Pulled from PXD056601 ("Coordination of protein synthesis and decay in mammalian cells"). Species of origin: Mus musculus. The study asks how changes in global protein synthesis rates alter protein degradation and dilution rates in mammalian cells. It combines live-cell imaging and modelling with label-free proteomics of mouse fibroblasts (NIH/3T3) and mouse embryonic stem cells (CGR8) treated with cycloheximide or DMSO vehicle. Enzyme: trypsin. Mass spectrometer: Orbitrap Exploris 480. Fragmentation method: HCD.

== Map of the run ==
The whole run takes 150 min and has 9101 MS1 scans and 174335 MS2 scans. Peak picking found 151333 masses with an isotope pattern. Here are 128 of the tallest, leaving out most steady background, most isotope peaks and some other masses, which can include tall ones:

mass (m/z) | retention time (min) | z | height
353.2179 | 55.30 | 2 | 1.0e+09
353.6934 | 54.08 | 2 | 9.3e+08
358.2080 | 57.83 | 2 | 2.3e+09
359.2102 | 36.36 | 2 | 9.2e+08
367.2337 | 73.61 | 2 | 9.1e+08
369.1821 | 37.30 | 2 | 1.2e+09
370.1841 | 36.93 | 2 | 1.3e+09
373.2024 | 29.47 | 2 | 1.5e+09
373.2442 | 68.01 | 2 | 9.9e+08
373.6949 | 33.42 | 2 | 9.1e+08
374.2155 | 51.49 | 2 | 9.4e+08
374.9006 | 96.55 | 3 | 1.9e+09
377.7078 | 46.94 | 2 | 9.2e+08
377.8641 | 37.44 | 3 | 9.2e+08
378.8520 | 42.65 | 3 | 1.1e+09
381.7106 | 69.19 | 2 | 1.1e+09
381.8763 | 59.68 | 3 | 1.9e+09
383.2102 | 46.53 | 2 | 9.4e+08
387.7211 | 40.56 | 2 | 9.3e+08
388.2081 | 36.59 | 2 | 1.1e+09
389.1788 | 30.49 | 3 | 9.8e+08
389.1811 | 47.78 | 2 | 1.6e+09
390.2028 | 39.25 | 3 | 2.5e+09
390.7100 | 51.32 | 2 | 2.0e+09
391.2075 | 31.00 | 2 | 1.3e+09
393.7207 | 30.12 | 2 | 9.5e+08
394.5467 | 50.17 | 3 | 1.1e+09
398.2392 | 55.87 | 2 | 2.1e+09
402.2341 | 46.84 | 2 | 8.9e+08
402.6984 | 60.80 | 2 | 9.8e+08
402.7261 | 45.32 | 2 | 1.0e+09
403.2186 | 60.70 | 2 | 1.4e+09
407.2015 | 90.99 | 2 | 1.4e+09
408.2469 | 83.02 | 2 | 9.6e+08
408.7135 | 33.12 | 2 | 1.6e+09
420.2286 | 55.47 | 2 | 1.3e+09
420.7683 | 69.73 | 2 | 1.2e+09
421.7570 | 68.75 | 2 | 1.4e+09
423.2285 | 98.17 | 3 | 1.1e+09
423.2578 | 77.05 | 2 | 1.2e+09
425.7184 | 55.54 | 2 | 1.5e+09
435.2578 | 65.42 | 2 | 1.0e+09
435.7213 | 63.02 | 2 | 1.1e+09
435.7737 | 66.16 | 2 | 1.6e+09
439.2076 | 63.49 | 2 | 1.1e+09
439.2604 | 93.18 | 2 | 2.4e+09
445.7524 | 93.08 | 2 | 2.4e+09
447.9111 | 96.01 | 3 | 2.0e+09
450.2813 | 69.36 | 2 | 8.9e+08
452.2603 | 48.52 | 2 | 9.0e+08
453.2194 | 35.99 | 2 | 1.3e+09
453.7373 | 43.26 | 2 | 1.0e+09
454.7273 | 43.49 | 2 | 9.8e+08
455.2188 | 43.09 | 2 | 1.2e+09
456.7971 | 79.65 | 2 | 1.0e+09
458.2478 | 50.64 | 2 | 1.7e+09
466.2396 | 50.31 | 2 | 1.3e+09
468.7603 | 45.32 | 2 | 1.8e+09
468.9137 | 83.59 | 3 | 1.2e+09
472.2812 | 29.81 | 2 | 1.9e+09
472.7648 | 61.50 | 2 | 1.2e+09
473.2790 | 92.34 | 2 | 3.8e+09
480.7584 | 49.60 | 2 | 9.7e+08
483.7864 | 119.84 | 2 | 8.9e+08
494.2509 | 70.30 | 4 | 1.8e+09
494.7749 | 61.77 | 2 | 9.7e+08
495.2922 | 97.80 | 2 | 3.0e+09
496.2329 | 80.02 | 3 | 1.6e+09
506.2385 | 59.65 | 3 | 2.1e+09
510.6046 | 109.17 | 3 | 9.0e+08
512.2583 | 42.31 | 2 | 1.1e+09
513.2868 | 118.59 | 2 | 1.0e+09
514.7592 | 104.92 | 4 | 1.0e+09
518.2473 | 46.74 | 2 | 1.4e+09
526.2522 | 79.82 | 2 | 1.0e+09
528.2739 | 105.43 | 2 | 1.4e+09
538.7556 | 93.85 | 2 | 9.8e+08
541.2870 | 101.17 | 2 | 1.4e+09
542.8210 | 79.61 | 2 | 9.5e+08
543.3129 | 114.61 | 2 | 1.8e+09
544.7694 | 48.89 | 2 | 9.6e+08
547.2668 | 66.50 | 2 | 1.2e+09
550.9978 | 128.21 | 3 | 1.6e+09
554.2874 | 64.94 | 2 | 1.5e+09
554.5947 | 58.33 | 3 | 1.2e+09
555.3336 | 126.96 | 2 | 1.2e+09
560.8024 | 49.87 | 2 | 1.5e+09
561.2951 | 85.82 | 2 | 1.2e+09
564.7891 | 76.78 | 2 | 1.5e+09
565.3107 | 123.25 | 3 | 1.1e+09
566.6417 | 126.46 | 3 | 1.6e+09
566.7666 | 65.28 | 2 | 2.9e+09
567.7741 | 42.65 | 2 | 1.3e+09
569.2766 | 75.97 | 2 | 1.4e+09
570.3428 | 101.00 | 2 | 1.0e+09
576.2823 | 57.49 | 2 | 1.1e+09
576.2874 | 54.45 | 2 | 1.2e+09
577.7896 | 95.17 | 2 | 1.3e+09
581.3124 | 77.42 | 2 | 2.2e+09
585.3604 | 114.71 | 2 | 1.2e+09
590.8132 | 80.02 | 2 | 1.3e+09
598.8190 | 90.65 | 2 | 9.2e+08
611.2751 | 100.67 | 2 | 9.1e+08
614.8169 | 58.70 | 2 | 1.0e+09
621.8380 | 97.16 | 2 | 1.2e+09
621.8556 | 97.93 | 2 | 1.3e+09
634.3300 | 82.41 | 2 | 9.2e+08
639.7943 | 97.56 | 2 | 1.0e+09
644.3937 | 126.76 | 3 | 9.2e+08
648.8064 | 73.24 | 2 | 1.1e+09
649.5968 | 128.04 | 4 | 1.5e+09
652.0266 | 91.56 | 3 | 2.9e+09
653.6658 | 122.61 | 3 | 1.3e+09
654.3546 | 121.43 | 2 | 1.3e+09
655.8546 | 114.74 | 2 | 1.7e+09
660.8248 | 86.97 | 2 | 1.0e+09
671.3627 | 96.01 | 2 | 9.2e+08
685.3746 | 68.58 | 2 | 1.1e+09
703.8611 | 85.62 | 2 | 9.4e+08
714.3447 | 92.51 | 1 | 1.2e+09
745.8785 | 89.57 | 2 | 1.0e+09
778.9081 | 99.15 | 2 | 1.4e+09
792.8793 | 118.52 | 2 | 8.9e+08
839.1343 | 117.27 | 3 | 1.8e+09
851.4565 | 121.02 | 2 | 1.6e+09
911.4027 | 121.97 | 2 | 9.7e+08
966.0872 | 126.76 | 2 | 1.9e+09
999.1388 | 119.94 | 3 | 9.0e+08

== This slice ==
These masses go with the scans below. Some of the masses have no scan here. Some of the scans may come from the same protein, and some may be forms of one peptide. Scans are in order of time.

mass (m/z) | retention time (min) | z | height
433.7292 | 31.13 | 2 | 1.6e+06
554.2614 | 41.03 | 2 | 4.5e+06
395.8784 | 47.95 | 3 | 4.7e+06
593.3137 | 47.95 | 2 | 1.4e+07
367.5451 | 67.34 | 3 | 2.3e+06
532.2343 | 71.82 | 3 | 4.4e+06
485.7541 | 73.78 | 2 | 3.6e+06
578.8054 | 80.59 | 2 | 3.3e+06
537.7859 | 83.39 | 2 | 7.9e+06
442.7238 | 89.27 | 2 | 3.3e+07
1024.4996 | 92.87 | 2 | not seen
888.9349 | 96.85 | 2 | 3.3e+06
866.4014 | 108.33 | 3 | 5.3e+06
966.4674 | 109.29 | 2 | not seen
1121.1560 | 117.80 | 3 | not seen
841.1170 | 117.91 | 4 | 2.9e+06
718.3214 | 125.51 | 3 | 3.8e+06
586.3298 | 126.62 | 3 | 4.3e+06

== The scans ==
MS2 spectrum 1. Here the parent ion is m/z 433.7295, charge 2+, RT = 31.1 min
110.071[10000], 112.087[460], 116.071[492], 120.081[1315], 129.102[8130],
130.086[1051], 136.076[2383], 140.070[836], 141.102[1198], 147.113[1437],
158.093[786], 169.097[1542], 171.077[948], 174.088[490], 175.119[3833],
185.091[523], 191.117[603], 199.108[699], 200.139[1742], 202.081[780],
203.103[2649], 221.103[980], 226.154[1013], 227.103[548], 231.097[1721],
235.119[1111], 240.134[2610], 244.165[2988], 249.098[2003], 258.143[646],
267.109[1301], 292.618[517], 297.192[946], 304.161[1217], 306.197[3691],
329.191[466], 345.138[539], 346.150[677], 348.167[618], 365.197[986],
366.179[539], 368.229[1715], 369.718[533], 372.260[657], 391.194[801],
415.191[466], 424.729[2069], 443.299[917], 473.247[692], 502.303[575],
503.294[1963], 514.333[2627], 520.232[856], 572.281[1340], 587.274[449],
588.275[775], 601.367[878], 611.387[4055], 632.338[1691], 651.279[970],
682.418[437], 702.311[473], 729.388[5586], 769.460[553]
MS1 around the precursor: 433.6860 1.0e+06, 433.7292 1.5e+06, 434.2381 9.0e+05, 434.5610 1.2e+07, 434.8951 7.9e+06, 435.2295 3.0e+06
Annotated peaks: 110.071 = imm H, 112.087 = imm R-NH3, 158.093 = y1-NH3, 175.119 = y1, 235.119 = b2, 346.150 = b3-H2O, 365.197 = y6^2, 503.294 = y4, 632.338 = y5, 729.388 = y6
Best candidate: HPETINR (strong)
Protein: Brefeldin A-inhibited guanine nucleotide-exchange protein 1 (Arfgef1, G3X9K3)
Probably co-isolated: TENSTSAPAAKPK (3+), giving 147.113 = y1, 231.097 = b2, 244.165 = y2, 345.138 = b3, 372.260 = y3, 443.299 = y4, 514.333 = y5, 611.387 = y6, 769.460 = y8

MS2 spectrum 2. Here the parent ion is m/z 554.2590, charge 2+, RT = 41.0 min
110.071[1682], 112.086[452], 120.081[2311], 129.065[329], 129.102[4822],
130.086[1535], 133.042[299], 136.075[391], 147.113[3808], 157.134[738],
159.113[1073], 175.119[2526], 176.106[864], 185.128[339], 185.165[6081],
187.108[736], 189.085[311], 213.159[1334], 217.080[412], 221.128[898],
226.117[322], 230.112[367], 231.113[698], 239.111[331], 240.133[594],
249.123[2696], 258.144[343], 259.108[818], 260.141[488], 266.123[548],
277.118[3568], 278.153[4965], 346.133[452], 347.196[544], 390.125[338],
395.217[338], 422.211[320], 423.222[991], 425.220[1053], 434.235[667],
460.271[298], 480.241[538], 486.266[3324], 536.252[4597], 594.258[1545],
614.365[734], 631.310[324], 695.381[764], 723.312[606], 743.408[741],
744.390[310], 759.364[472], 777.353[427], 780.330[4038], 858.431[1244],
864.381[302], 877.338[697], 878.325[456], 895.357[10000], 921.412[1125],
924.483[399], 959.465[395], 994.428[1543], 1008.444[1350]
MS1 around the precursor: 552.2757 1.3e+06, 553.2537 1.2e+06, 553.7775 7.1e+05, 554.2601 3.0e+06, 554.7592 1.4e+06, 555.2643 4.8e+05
Annotated peaks: 129.102 = y1-H2O, 130.086 = y1-NH3, 147.113 = y1, 159.113 = a2, 187.108 = b2, 226.117 = b3-H2O, 258.144 = y2-H2O, 347.196 = y3, 460.271 = y4, 759.364 = y7-H2O, 777.353 = y7, 864.381 = y8, 921.412 = y9, 1008.444 = y10
Best candidate: VSGSSDDLAEK (strong)
Protein: DNA excision repair protein ERCC-5 (Ercc5, P35689)
Probably co-isolated: LVDGEC[Carbamidomethyl]STAR (2+), giving 175.119 = y1, 213.159 = b2, 434.235 = y4, 780.330 = y7, 895.357 = y8, 994.428 = y9

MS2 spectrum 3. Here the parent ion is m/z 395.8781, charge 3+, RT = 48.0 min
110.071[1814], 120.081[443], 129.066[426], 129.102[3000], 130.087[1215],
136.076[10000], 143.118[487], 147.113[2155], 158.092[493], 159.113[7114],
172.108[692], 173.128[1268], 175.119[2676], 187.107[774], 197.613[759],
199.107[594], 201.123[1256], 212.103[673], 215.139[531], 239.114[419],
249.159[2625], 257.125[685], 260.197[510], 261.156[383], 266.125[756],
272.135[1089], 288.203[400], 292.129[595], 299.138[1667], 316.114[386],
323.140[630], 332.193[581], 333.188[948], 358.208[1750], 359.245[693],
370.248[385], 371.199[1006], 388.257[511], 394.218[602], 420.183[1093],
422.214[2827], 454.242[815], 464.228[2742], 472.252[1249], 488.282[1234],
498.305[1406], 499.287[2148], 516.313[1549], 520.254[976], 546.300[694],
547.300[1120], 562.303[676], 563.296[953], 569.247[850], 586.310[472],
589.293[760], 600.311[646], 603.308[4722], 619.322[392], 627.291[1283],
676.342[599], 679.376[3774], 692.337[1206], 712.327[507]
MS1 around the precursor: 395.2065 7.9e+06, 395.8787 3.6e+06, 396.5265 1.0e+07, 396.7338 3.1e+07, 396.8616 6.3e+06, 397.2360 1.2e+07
Annotated peaks: 129.102 = y1-H2O, 130.087 = y1-NH3, 147.113 = y1, 261.156 = y2, 272.135 = b2, 358.208 = y3, 371.199 = b3, 454.242 = b4-H2O, 472.252 = b4, 520.254 = b9^2, 600.311 = b5
Best candidate: RDVTQLDPNK (strong)
Protein: FAS-associated factor 1 (Faf1, P54731)

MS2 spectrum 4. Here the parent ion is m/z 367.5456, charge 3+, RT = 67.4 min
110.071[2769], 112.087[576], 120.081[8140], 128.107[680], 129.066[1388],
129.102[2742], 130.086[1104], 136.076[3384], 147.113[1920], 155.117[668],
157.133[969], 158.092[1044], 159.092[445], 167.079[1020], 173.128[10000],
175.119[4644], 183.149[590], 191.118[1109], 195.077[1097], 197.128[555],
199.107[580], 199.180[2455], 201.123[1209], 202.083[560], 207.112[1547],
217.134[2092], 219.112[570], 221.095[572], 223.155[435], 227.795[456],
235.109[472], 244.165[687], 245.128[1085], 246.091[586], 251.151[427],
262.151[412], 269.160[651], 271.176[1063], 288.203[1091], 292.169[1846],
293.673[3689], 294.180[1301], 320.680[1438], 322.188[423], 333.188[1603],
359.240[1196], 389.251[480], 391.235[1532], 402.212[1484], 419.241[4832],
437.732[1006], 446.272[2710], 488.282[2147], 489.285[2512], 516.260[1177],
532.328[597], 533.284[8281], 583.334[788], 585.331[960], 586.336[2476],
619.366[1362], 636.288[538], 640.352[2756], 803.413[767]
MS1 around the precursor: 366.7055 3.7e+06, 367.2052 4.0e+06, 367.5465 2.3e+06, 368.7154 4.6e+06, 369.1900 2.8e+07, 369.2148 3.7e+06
Annotated peaks: 110.071 = imm H, 112.087 = imm R-NH3, 136.076 = imm Y, 158.092 = y1-NH3, 175.119 = y1, 199.180 = a2, 292.169 = y5^2, 320.680 = y6^2, 333.188 = y3, 402.212 = y7^2, 437.732 = y8^2, 446.272 = y4, 583.334 = y5, 640.352 = y6, 803.413 = y7
Best candidate: LIAYGHLTGR (very strong)
Protein: Brefeldin A-inhibited guanine nucleotide-exchange protein 1 (Arfgef1, G3X9K3)

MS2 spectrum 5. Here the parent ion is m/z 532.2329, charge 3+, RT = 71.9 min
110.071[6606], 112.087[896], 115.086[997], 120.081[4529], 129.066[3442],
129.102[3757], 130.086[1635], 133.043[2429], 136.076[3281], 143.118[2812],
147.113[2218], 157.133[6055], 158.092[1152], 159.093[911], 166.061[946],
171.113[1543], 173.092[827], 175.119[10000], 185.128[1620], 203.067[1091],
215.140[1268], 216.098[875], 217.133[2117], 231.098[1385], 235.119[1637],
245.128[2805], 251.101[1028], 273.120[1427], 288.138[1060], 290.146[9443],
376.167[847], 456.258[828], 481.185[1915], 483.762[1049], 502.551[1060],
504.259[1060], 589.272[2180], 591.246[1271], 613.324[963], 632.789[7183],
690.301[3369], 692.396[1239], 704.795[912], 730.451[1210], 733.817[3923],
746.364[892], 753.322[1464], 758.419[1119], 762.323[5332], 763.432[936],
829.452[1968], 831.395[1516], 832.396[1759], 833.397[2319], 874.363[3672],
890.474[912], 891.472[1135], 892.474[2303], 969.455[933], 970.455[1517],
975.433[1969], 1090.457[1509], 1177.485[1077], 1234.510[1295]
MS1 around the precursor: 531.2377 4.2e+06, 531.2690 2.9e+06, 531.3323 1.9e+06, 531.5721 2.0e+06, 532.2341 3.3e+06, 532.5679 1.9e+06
Annotated peaks: 112.087 = imm R-NH3, 120.081 = imm F, 129.066 = b2, 158.092 = y1-NH3, 159.093 = imm W, 175.119 = y1, 203.067 = internal SD, 216.098 = b3, 273.120 = y2-NH3, 290.146 = y2, 589.272 = y9^2, 591.246 = y4, 632.789 = y10^2, 690.301 = y11^2, 733.817 = y12^2, 753.322 = y13-H2O^2, 762.323 = y13^2, 874.363 = y7
Best candidate: AGSDSFRPGEWDDR (very strong)
Protein: Protein lifeguard 3 (Tmbim1, Q8BJZ3)

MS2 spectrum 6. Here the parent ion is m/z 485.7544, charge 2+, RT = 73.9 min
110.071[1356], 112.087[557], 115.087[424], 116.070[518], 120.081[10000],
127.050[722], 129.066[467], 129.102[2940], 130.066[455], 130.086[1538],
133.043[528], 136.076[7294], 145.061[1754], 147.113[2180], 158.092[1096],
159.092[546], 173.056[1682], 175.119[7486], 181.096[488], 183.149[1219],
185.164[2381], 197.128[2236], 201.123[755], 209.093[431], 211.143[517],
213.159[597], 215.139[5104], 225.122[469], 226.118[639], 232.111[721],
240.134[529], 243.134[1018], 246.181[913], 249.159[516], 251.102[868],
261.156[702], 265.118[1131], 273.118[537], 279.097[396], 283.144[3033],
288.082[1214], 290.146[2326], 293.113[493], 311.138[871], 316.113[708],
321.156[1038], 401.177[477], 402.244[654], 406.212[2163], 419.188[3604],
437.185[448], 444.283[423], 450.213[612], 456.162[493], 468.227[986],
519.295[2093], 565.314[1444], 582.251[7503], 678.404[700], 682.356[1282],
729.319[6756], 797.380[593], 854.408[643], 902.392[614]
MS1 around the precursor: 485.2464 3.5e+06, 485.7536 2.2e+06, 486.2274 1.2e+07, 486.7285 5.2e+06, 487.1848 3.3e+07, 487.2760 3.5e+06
Annotated peaks: 112.087 = imm R-NH3, 136.076 = imm Y, 158.092 = y1-NH3, 175.119 = y1, 265.118 = a2, 293.113 = b2, 402.244 = y3, 565.314 = y4, 678.404 = y5, 682.356 = b5
Best candidate: EYIYLNR (very strong)
Protein: Angiopoietin-related protein 2 (Angptl2, Q9R045)

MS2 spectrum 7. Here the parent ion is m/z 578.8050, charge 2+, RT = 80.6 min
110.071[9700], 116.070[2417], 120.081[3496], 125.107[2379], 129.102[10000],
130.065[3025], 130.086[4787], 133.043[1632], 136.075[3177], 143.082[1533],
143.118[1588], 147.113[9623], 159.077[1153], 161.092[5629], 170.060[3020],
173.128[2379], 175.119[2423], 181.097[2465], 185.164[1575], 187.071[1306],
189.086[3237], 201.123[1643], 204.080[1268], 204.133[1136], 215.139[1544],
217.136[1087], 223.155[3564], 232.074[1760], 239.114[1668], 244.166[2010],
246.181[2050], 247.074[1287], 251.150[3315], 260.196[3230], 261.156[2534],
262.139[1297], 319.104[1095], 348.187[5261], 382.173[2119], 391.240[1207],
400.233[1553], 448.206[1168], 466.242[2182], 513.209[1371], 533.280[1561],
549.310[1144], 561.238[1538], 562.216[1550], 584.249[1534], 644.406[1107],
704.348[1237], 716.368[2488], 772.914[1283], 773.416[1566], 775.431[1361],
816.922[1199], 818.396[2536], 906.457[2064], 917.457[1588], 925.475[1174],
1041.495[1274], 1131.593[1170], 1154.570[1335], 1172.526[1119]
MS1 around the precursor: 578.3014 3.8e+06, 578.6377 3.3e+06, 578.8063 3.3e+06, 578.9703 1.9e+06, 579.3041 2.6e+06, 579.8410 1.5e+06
Annotated peaks: 110.071 = imm H, 129.102 = y1-H2O, 130.086 = y1-NH3, 147.113 = y1, 223.155 = a2, 251.150 = b2, 262.139 = y2, 906.457 = y8
Best candidate: HLMELSALDK (moderate)
Protein: ATP-dependent DNA/RNA helicase DHX36 (Dhx36, Q8VHK9), if the peptide is right

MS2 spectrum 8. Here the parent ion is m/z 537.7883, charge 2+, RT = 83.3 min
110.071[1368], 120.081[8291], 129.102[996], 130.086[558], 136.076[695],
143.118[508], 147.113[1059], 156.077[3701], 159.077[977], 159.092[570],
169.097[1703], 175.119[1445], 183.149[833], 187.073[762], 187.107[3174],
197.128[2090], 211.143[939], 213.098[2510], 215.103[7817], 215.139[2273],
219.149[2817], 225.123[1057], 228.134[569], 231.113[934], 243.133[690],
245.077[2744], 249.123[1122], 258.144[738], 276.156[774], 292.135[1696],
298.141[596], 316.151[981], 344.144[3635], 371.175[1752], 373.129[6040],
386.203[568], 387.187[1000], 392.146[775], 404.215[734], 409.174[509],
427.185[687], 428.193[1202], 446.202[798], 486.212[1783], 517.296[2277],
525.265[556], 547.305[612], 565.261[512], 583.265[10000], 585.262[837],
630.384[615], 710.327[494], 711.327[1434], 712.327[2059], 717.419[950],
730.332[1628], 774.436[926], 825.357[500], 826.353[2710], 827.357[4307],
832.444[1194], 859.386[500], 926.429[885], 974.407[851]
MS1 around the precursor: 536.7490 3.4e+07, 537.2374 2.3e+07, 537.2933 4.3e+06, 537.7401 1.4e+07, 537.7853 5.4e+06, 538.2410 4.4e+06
Annotated peaks: 129.102 = y1-H2O, 130.086 = y1-NH3, 147.113 = y1, 215.139 = a2, 225.123 = b2-H2O, 243.133 = b2, 258.144 = y2-H2O, 276.156 = y2, 386.203 = y3-H2O, 387.187 = y3-NH3, 404.215 = y3, 427.185 = b4-H2O, 517.296 = y4, 630.384 = y5, 717.419 = y6, 832.444 = y7
Best candidate: ELDSLLQEK (strong)
Protein: ATP-dependent DNA/RNA helicase DHX36 (Dhx36, Q8VHK9)

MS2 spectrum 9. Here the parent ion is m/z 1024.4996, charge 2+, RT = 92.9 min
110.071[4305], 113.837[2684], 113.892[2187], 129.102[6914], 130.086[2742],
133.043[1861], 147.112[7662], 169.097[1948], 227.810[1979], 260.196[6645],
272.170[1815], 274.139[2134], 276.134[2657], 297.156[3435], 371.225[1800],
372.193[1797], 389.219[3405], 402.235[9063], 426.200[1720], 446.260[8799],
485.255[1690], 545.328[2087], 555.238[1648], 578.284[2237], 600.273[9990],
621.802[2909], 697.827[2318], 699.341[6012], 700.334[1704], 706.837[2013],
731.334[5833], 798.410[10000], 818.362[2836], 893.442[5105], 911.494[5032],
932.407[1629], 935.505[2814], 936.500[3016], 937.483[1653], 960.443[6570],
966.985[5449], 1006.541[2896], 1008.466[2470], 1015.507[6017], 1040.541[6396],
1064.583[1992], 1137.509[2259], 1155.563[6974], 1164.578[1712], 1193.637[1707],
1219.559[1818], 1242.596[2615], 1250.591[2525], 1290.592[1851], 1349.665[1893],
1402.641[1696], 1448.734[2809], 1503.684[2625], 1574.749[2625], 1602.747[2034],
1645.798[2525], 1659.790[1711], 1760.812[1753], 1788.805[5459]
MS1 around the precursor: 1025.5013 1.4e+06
Annotated peaks: 129.102 = y1-H2O, 130.086 = y1-NH3, 133.043 = imm C(cam), 147.112 = y1, 260.196 = y2, 371.225 = y3-H2O, 446.260 = y4, 545.328 = y5, 578.284 = b10^2, 600.273 = b5, 621.802 = b11^2, 699.341 = b6, 798.410 = b7, 893.442 = y8, 911.494 = b8, 966.985 = y17^2, 1008.466 = y9, 1015.507 = parent-H2O^2, 1040.541 = b9, 1137.509 = y10, 1155.563 = b10, 1242.596 = b11, 1250.591 = y11, 1349.665 = y12, 1402.641 = b12, 1448.734 = y13, 1503.684 = b13, 1574.749 = a14, 1602.747 = b14, 1645.798 = y15-NH3, 1760.812 = a16, 1788.805 = b16
Best candidate: DRNVDVVLEDSC[Carbamidomethyl]TVGEIK (very strong)
Protein: FAS-associated factor 1 (Faf1, P54731)

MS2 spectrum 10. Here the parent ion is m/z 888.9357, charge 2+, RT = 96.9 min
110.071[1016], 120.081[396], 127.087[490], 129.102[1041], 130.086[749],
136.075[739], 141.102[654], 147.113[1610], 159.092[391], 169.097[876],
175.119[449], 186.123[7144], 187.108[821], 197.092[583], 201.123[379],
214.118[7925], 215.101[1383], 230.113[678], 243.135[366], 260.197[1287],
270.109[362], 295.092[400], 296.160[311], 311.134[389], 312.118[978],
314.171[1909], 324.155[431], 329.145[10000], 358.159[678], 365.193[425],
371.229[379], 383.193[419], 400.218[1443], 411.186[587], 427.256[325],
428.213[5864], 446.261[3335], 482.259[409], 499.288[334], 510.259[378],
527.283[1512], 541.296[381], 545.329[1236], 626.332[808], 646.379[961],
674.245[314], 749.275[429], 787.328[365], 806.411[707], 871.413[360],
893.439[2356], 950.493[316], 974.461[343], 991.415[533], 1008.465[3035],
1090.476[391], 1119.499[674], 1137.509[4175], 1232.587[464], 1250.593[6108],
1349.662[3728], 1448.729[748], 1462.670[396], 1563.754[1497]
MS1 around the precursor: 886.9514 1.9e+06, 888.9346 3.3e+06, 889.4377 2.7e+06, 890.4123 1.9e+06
Relative to scan 9, the neutral mass is about 271.13 Da lighter. Shared peaks include that scan's y4, y5, y8, y9, y10, y11, y12 and y13. Moved by the same mass: scan 9's b5 to 329.145 (b3 here), b6 to 428.213 (b4 here), b7 to 527.283 (b5 here).
Annotated peaks: 129.102 = y1-H2O, 130.086 = y1-NH3, 147.113 = y1, 186.123 = a2, 187.108 = internal VD-CO, 197.092 = b2-NH3, 201.123 = internal TV, 214.118 = b2, 215.101 = internal VD, 243.135 = internal LE, 260.197 = y2, 311.134 = b3-H2O, 312.118 = b3-NH3, 314.171 = internal VDV, 329.145 = b3, 358.159 = internal LED, 371.229 = y3-H2O, 400.218 = a4, 411.186 = b4-NH3, 427.256 = internal DVVL, 428.213 = b4, 446.261 = y4, 499.288 = a5, 510.259 = b5-NH3, 527.283 = b5, 545.329 = y5, 646.379 = y6, 806.411 = y7, 893.439 = y8, 1008.465 = y9, 1119.499 = y10-H2O, 1137.509 = y10, 1232.587 = y11-H2O, 1250.593 = y11, 1349.662 = y12, 1448.729 = y13, 1563.754 = y14
Best candidate: NVDVVLEDSC[Carbamidomethyl]TVGEIK (very strong)
Protein: FAS-associated factor 1 (Faf1, P54731)

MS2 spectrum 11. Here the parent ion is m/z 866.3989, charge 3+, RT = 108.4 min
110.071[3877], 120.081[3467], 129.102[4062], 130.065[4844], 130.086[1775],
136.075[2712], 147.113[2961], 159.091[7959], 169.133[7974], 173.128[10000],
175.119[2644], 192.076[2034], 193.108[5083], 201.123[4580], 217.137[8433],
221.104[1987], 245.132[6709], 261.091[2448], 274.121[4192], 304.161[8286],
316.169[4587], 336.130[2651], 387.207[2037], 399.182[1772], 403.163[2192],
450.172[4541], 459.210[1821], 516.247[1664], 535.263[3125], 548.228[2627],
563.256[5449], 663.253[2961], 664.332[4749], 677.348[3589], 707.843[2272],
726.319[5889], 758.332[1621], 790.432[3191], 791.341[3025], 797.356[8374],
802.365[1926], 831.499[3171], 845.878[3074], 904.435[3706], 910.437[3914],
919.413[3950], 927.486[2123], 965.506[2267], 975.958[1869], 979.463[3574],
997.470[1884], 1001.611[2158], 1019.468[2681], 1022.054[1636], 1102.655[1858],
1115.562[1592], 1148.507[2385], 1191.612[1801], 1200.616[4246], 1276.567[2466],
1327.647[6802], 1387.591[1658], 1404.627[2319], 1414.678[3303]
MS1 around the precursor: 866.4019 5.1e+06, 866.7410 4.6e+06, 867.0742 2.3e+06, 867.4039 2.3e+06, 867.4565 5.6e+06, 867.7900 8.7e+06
Annotated peaks: 120.081 = imm F, 175.119 = y1, 217.137 = a2, 245.132 = b2, 274.121 = internal MAA, 304.161 = y2, 316.169 = b3, 387.207 = b4, 403.163 = internal AAME, 548.228 = y4, 663.253 = y5, 758.332 = y12-NH3^2, 791.341 = y6, 802.365 = y13^2, 845.878 = y14^2, 904.435 = y7, 919.413 = y15^2, 975.958 = y16^2, 1019.468 = y8, 1148.507 = y9, 1276.567 = y10, 1387.591 = y11-NH3, 1404.627 = y11
Best candidate: LMAAMEIFSAQQQEDIKDEDER (very strong)
Protein: FAS-associated factor 1 (Faf1, P54731)

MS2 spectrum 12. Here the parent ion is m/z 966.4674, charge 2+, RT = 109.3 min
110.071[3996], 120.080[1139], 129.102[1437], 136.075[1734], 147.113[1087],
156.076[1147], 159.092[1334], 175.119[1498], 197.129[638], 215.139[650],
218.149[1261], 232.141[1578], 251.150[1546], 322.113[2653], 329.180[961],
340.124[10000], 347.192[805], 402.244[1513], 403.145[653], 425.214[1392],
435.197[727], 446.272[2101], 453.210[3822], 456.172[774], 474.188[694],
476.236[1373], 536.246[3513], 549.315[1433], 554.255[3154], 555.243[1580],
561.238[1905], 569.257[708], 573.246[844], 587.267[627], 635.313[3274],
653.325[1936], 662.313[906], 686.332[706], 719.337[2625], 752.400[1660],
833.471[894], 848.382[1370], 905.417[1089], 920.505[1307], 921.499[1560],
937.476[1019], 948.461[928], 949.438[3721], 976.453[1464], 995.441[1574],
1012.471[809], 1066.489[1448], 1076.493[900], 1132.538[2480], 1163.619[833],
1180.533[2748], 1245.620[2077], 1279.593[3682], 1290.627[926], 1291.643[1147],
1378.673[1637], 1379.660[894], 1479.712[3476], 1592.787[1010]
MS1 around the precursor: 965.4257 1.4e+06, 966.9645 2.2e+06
Annotated peaks: 110.071 = imm H, 120.080 = imm F, 129.102 = y1-H2O, 147.113 = y1, 159.092 = imm W, 197.129 = internal LT-H2O, 215.139 = internal LT, 218.149 = y2, 251.150 = internal HL, 322.113 = b3-H2O, 329.180 = y3-H2O, 340.124 = b3, 347.192 = y3, 425.214 = b8-NH3^2, 435.197 = b4-H2O, 453.210 = b4, 476.236 = y4, 536.246 = b5-H2O, 554.255 = b5, 635.313 = b6-H2O, 653.325 = b6, 662.313 = y5, 719.337 = y6, 752.400 = b7, 848.382 = y7, 937.476 = b9, 995.441 = y8, 1066.489 = y9, 1180.533 = y10, 1279.593 = y11, 1378.673 = y12, 1479.712 = y13, 1592.787 = y14
Best candidate: SDHLTVVNAFEGWEEAK (strong)
Protein: ATP-dependent DNA/RNA helicase DHX36 (Dhx36, Q8VHK9)

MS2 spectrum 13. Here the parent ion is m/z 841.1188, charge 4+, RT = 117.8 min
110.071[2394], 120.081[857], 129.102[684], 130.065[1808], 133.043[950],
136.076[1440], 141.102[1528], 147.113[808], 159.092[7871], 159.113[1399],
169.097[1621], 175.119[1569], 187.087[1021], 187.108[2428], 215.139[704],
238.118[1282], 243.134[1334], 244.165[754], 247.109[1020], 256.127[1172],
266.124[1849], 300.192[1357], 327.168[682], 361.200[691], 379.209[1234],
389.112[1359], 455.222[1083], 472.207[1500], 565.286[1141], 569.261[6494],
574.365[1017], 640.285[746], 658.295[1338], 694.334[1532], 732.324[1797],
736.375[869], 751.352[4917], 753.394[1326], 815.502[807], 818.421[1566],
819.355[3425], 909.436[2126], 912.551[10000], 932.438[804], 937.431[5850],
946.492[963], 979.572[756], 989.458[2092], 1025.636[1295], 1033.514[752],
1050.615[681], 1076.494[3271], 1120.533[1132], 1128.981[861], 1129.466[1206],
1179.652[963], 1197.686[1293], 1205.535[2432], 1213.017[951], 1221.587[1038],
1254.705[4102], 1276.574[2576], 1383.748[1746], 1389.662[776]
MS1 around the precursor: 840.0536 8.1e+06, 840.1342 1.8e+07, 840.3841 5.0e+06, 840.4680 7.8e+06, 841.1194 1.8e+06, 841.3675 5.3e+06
Annotated peaks: 110.071 = imm H, 133.043 = imm C(cam), 136.076 = imm Y, 141.102 = internal PA-CO, 159.092 = imm W, 169.097 = internal PA, 175.119 = y1, 238.118 = internal PAS-H2O, 256.127 = internal PAS, 266.124 = b2, 327.168 = internal PASA, 361.200 = b3-H2O, 379.209 = b3, 472.207 = y3, 565.286 = b4, 569.261 = y4, 694.334 = b5, 732.324 = y5, 751.352 = b6, 819.355 = y6, 909.436 = a7, 932.438 = y7, 937.431 = b7, 989.458 = y8, 1076.494 = y9, 1205.535 = y10, 1213.017 = y22^2, 1276.574 = y11, 1389.662 = y12
Best candidate: HQLWEGWPASATDDSMC[Carbamidomethyl]LAESGLSYPC[Carbamidomethyl]HR (very strong)
Protein: FAS-associated factor 1 (Faf1, P54731)
Probably co-isolated: SVLEGGDIPLQGLSGLK (2+), giving 147.113 = y1, 187.108 = b2, 300.192 = b3, 815.502 = y8, 912.551 = y9, 1025.636 = y10, 1197.686 = y12, 1254.705 = y13, 1383.748 = y14

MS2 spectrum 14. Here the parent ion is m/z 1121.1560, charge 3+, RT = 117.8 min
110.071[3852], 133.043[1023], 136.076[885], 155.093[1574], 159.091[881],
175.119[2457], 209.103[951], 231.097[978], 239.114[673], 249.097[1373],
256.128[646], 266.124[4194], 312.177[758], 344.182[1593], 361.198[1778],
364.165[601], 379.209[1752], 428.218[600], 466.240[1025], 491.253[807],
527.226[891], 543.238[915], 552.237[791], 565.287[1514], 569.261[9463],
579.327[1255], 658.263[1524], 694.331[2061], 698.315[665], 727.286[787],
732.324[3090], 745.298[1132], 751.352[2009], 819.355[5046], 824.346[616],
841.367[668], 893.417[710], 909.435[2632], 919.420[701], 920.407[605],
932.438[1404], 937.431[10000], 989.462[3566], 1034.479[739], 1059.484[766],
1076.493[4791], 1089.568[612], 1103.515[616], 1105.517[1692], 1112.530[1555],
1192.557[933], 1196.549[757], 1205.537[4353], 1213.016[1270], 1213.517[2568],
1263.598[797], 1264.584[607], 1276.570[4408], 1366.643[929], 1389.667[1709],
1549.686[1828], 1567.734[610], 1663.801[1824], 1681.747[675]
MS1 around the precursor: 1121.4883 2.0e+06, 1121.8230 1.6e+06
Same neutral mass as scan 13, at another charge and at about the same time. Recurring here: scan 13's y6, y7, y8, y9, y10, y11, y12 and y22^2.
Annotated peaks: 110.071 = imm H, 133.043 = imm C(cam), 136.076 = imm Y, 159.091 = imm W, 175.119 = y1, 249.097 = b2-NH3, 256.128 = internal PAS, 266.124 = b2, 312.177 = y2, 361.198 = b3-H2O, 379.209 = b3, 543.238 = internal PASATD, 552.237 = y4-NH3, 565.287 = b4, 569.261 = y4, 694.331 = b5, 732.324 = y5, 751.352 = b6, 819.355 = y6, 841.367 = b15^2, 909.435 = a7, 919.420 = b7-H2O, 920.407 = b7-NH3, 932.438 = y7, 937.431 = b7, 989.462 = y8, 1034.479 = b8, 1076.493 = y9, 1105.517 = b9, 1192.557 = b10, 1205.537 = y10, 1213.016 = y22^2, 1213.517 = y22^2 M+1, 1263.598 = b11, 1276.570 = y11, 1389.667 = y12, 1549.686 = y13
Best candidate: HQLWEGWPASATDDSMC[Carbamidomethyl]LAESGLSYPC[Carbamidomethyl]HR (very strong)
Protein: FAS-associated factor 1 (Faf1, P54731)

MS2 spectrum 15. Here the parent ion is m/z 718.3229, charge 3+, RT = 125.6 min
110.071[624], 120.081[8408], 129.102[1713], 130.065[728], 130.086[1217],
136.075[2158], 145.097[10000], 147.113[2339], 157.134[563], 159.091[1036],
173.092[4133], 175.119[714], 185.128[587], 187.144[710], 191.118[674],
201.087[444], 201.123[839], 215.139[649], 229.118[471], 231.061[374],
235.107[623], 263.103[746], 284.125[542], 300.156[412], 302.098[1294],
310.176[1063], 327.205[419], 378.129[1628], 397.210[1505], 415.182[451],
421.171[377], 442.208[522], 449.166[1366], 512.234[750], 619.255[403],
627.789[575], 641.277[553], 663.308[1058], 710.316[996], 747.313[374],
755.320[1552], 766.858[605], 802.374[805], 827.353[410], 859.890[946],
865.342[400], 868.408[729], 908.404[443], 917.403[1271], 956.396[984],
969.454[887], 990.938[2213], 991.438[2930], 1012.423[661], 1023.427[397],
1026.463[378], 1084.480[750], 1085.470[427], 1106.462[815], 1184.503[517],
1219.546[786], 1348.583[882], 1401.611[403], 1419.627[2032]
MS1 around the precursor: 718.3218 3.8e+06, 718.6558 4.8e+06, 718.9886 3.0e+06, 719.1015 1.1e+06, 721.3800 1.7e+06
Annotated peaks: 120.081 = imm F, 129.102 = y1-H2O, 130.086 = y1-NH3, 136.075 = imm Y, 145.097 = a2, 147.113 = y1, 157.134 = internal AI-CO, 173.092 = b2, 185.128 = internal AI, 187.144 = internal TL-CO, 201.087 = internal AE, 215.139 = internal TL, 231.061 = internal DD, 235.107 = internal FD-CO, 263.103 = internal FD, 300.156 = internal DAI, 302.098 = internal DDA, 310.176 = y2, 378.129 = internal FDD, 397.210 = y3, 415.182 = internal DDAI, 449.166 = internal AFDD, 512.234 = y4, 641.277 = y5, 710.316 = y12^2, 755.320 = y6, 766.858 = y13^2, 802.374 = y14^2, 859.890 = y15^2, 868.408 = y7, 908.404 = y16-H2O^2, 917.403 = y16^2, 969.454 = y8, 990.938 = y17^2, 991.438 = y17^2 M+1, 1026.463 = y18^2, 1106.462 = y9, 1184.503 = b11, 1219.546 = y10, 1348.583 = y11, 1401.611 = y12-H2O, 1419.627 = y12
Best candidate: TAFDDAIAELDTLNEDSYK, carrying a sodium ion in place of a proton (+21.982 Da) at an undetermined site (strong)
Protein: 14-3-3 protein gamma (Ywhag, P61982)

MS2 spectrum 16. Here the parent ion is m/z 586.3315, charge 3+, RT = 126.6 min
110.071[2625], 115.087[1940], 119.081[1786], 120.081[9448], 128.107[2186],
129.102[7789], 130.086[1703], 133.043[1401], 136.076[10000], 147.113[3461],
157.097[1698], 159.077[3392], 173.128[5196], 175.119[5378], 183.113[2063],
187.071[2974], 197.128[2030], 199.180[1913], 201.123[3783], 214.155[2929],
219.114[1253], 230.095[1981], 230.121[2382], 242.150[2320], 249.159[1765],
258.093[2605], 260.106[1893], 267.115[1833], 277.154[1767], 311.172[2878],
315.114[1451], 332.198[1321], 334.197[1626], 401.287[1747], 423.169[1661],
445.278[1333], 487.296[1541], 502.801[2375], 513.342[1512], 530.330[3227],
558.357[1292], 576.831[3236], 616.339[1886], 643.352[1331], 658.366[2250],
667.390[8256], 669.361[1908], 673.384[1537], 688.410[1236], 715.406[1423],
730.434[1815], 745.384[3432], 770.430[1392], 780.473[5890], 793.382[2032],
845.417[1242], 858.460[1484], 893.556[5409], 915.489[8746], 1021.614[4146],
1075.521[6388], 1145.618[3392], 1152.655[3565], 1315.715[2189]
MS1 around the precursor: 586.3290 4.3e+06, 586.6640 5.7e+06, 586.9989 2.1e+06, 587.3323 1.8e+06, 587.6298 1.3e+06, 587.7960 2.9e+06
Annotated peaks: 110.071 = imm H, 136.076 = imm Y, 173.128 = a2, 175.119 = y1, 183.113 = b2-H2O, 201.123 = b2, 214.155 = internal QL-CO, 242.150 = internal QL, 249.159 = internal LY-CO, 260.106 = internal MQ, 277.154 = internal LY, 311.172 = b3-H2O, 334.197 = y5^2, 401.287 = y3, 423.169 = internal YMQ, 502.801 = y8-NH3^2, 530.330 = y4, 576.831 = y9^2, 658.366 = y10^2, 667.390 = y5, 780.473 = y6, 893.556 = y7, 1021.614 = y8, 1152.655 = y9, 1315.715 = y10
Best candidate: VTQLYMQLLHEIIR (very strong)
Protein: Angiopoietin-related protein 2 (Angptl2, Q9R045) (or a close relative)

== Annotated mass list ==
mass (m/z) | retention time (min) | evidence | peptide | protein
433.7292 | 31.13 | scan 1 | HPETINR | Arfgef1
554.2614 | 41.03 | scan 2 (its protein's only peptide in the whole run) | VSGSSDDLAEK | Ercc5 (rests on one peptide)
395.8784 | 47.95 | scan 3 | RDVTQLDPNK | Faf1
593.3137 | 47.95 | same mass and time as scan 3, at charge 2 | RDVTQLDPNK | Faf1
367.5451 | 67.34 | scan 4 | LIAYGHLTGR | Arfgef1
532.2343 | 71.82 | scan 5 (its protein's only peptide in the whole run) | AGSDSFRPGEWDDR | Tmbim1 (rests on one peptide)
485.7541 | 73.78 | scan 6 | EYIYLNR | Angptl2
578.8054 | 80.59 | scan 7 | HLMELSALDK (uncertain) | Dhx36, if the peptide is right
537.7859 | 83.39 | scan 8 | ELDSLLQEK | Dhx36
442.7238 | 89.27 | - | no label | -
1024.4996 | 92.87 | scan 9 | DRNVDVVLEDSC[Carbamidomethyl]TVGEIK | Faf1
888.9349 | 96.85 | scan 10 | NVDVVLEDSC[Carbamidomethyl]TVGEIK | Faf1
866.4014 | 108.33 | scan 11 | LMAAMEIFSAQQQEDIKDEDER | Faf1
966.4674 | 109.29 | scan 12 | SDHLTVVNAFEGWEEAK | Dhx36
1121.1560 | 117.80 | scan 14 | HQLWEGWPASATDDSMC[Carbamidomethyl]LAESGLSYPC[Carbamidomethyl]HR | Faf1
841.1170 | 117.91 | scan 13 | HQLWEGWPASATDDSMC[Carbamidomethyl]LAESGLSYPC[Carbamidomethyl]HR | Faf1
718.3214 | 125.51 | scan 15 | TAFDDAIAELDTLNEDSYK + a sodium ion in place of a proton (+21.982 Da) (site open) | Ywhag
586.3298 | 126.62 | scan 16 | VTQLYMQLLHEIIR | Angptl2 (or a close relative)

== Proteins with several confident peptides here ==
- Scans 1 and 4: 2 peptides of Brefeldin A-inhibited guanine nucleotide-exchange protein 1 (Arfgef1, G3X9K3). These scans cover residues 106-115 and 652-658 of its 1846 residues.
- Scans 3, 9, 10, 11, 13 and 14: 5 peptides of FAS-associated factor 1 (Faf1, P54731). These scans cover residues 108-125, 233-261, 479-500 and 621-630 of its 649 residues.
- Scans 6 and 16: 2 peptides of Angiopoietin-related protein 2 (Angptl2, Q9R045). These scans cover residues 37-43 and 134-147 of its 493 residues. 1 of the peptides could also come from a close relative.
- Scans 8 and 12: 2 peptides of ATP-dependent DNA/RNA helicase DHX36 (Dhx36, Q8VHK9). These scans cover residues 747-763 and 945-953 of its 1001 residues. Scan 7 may belong here too.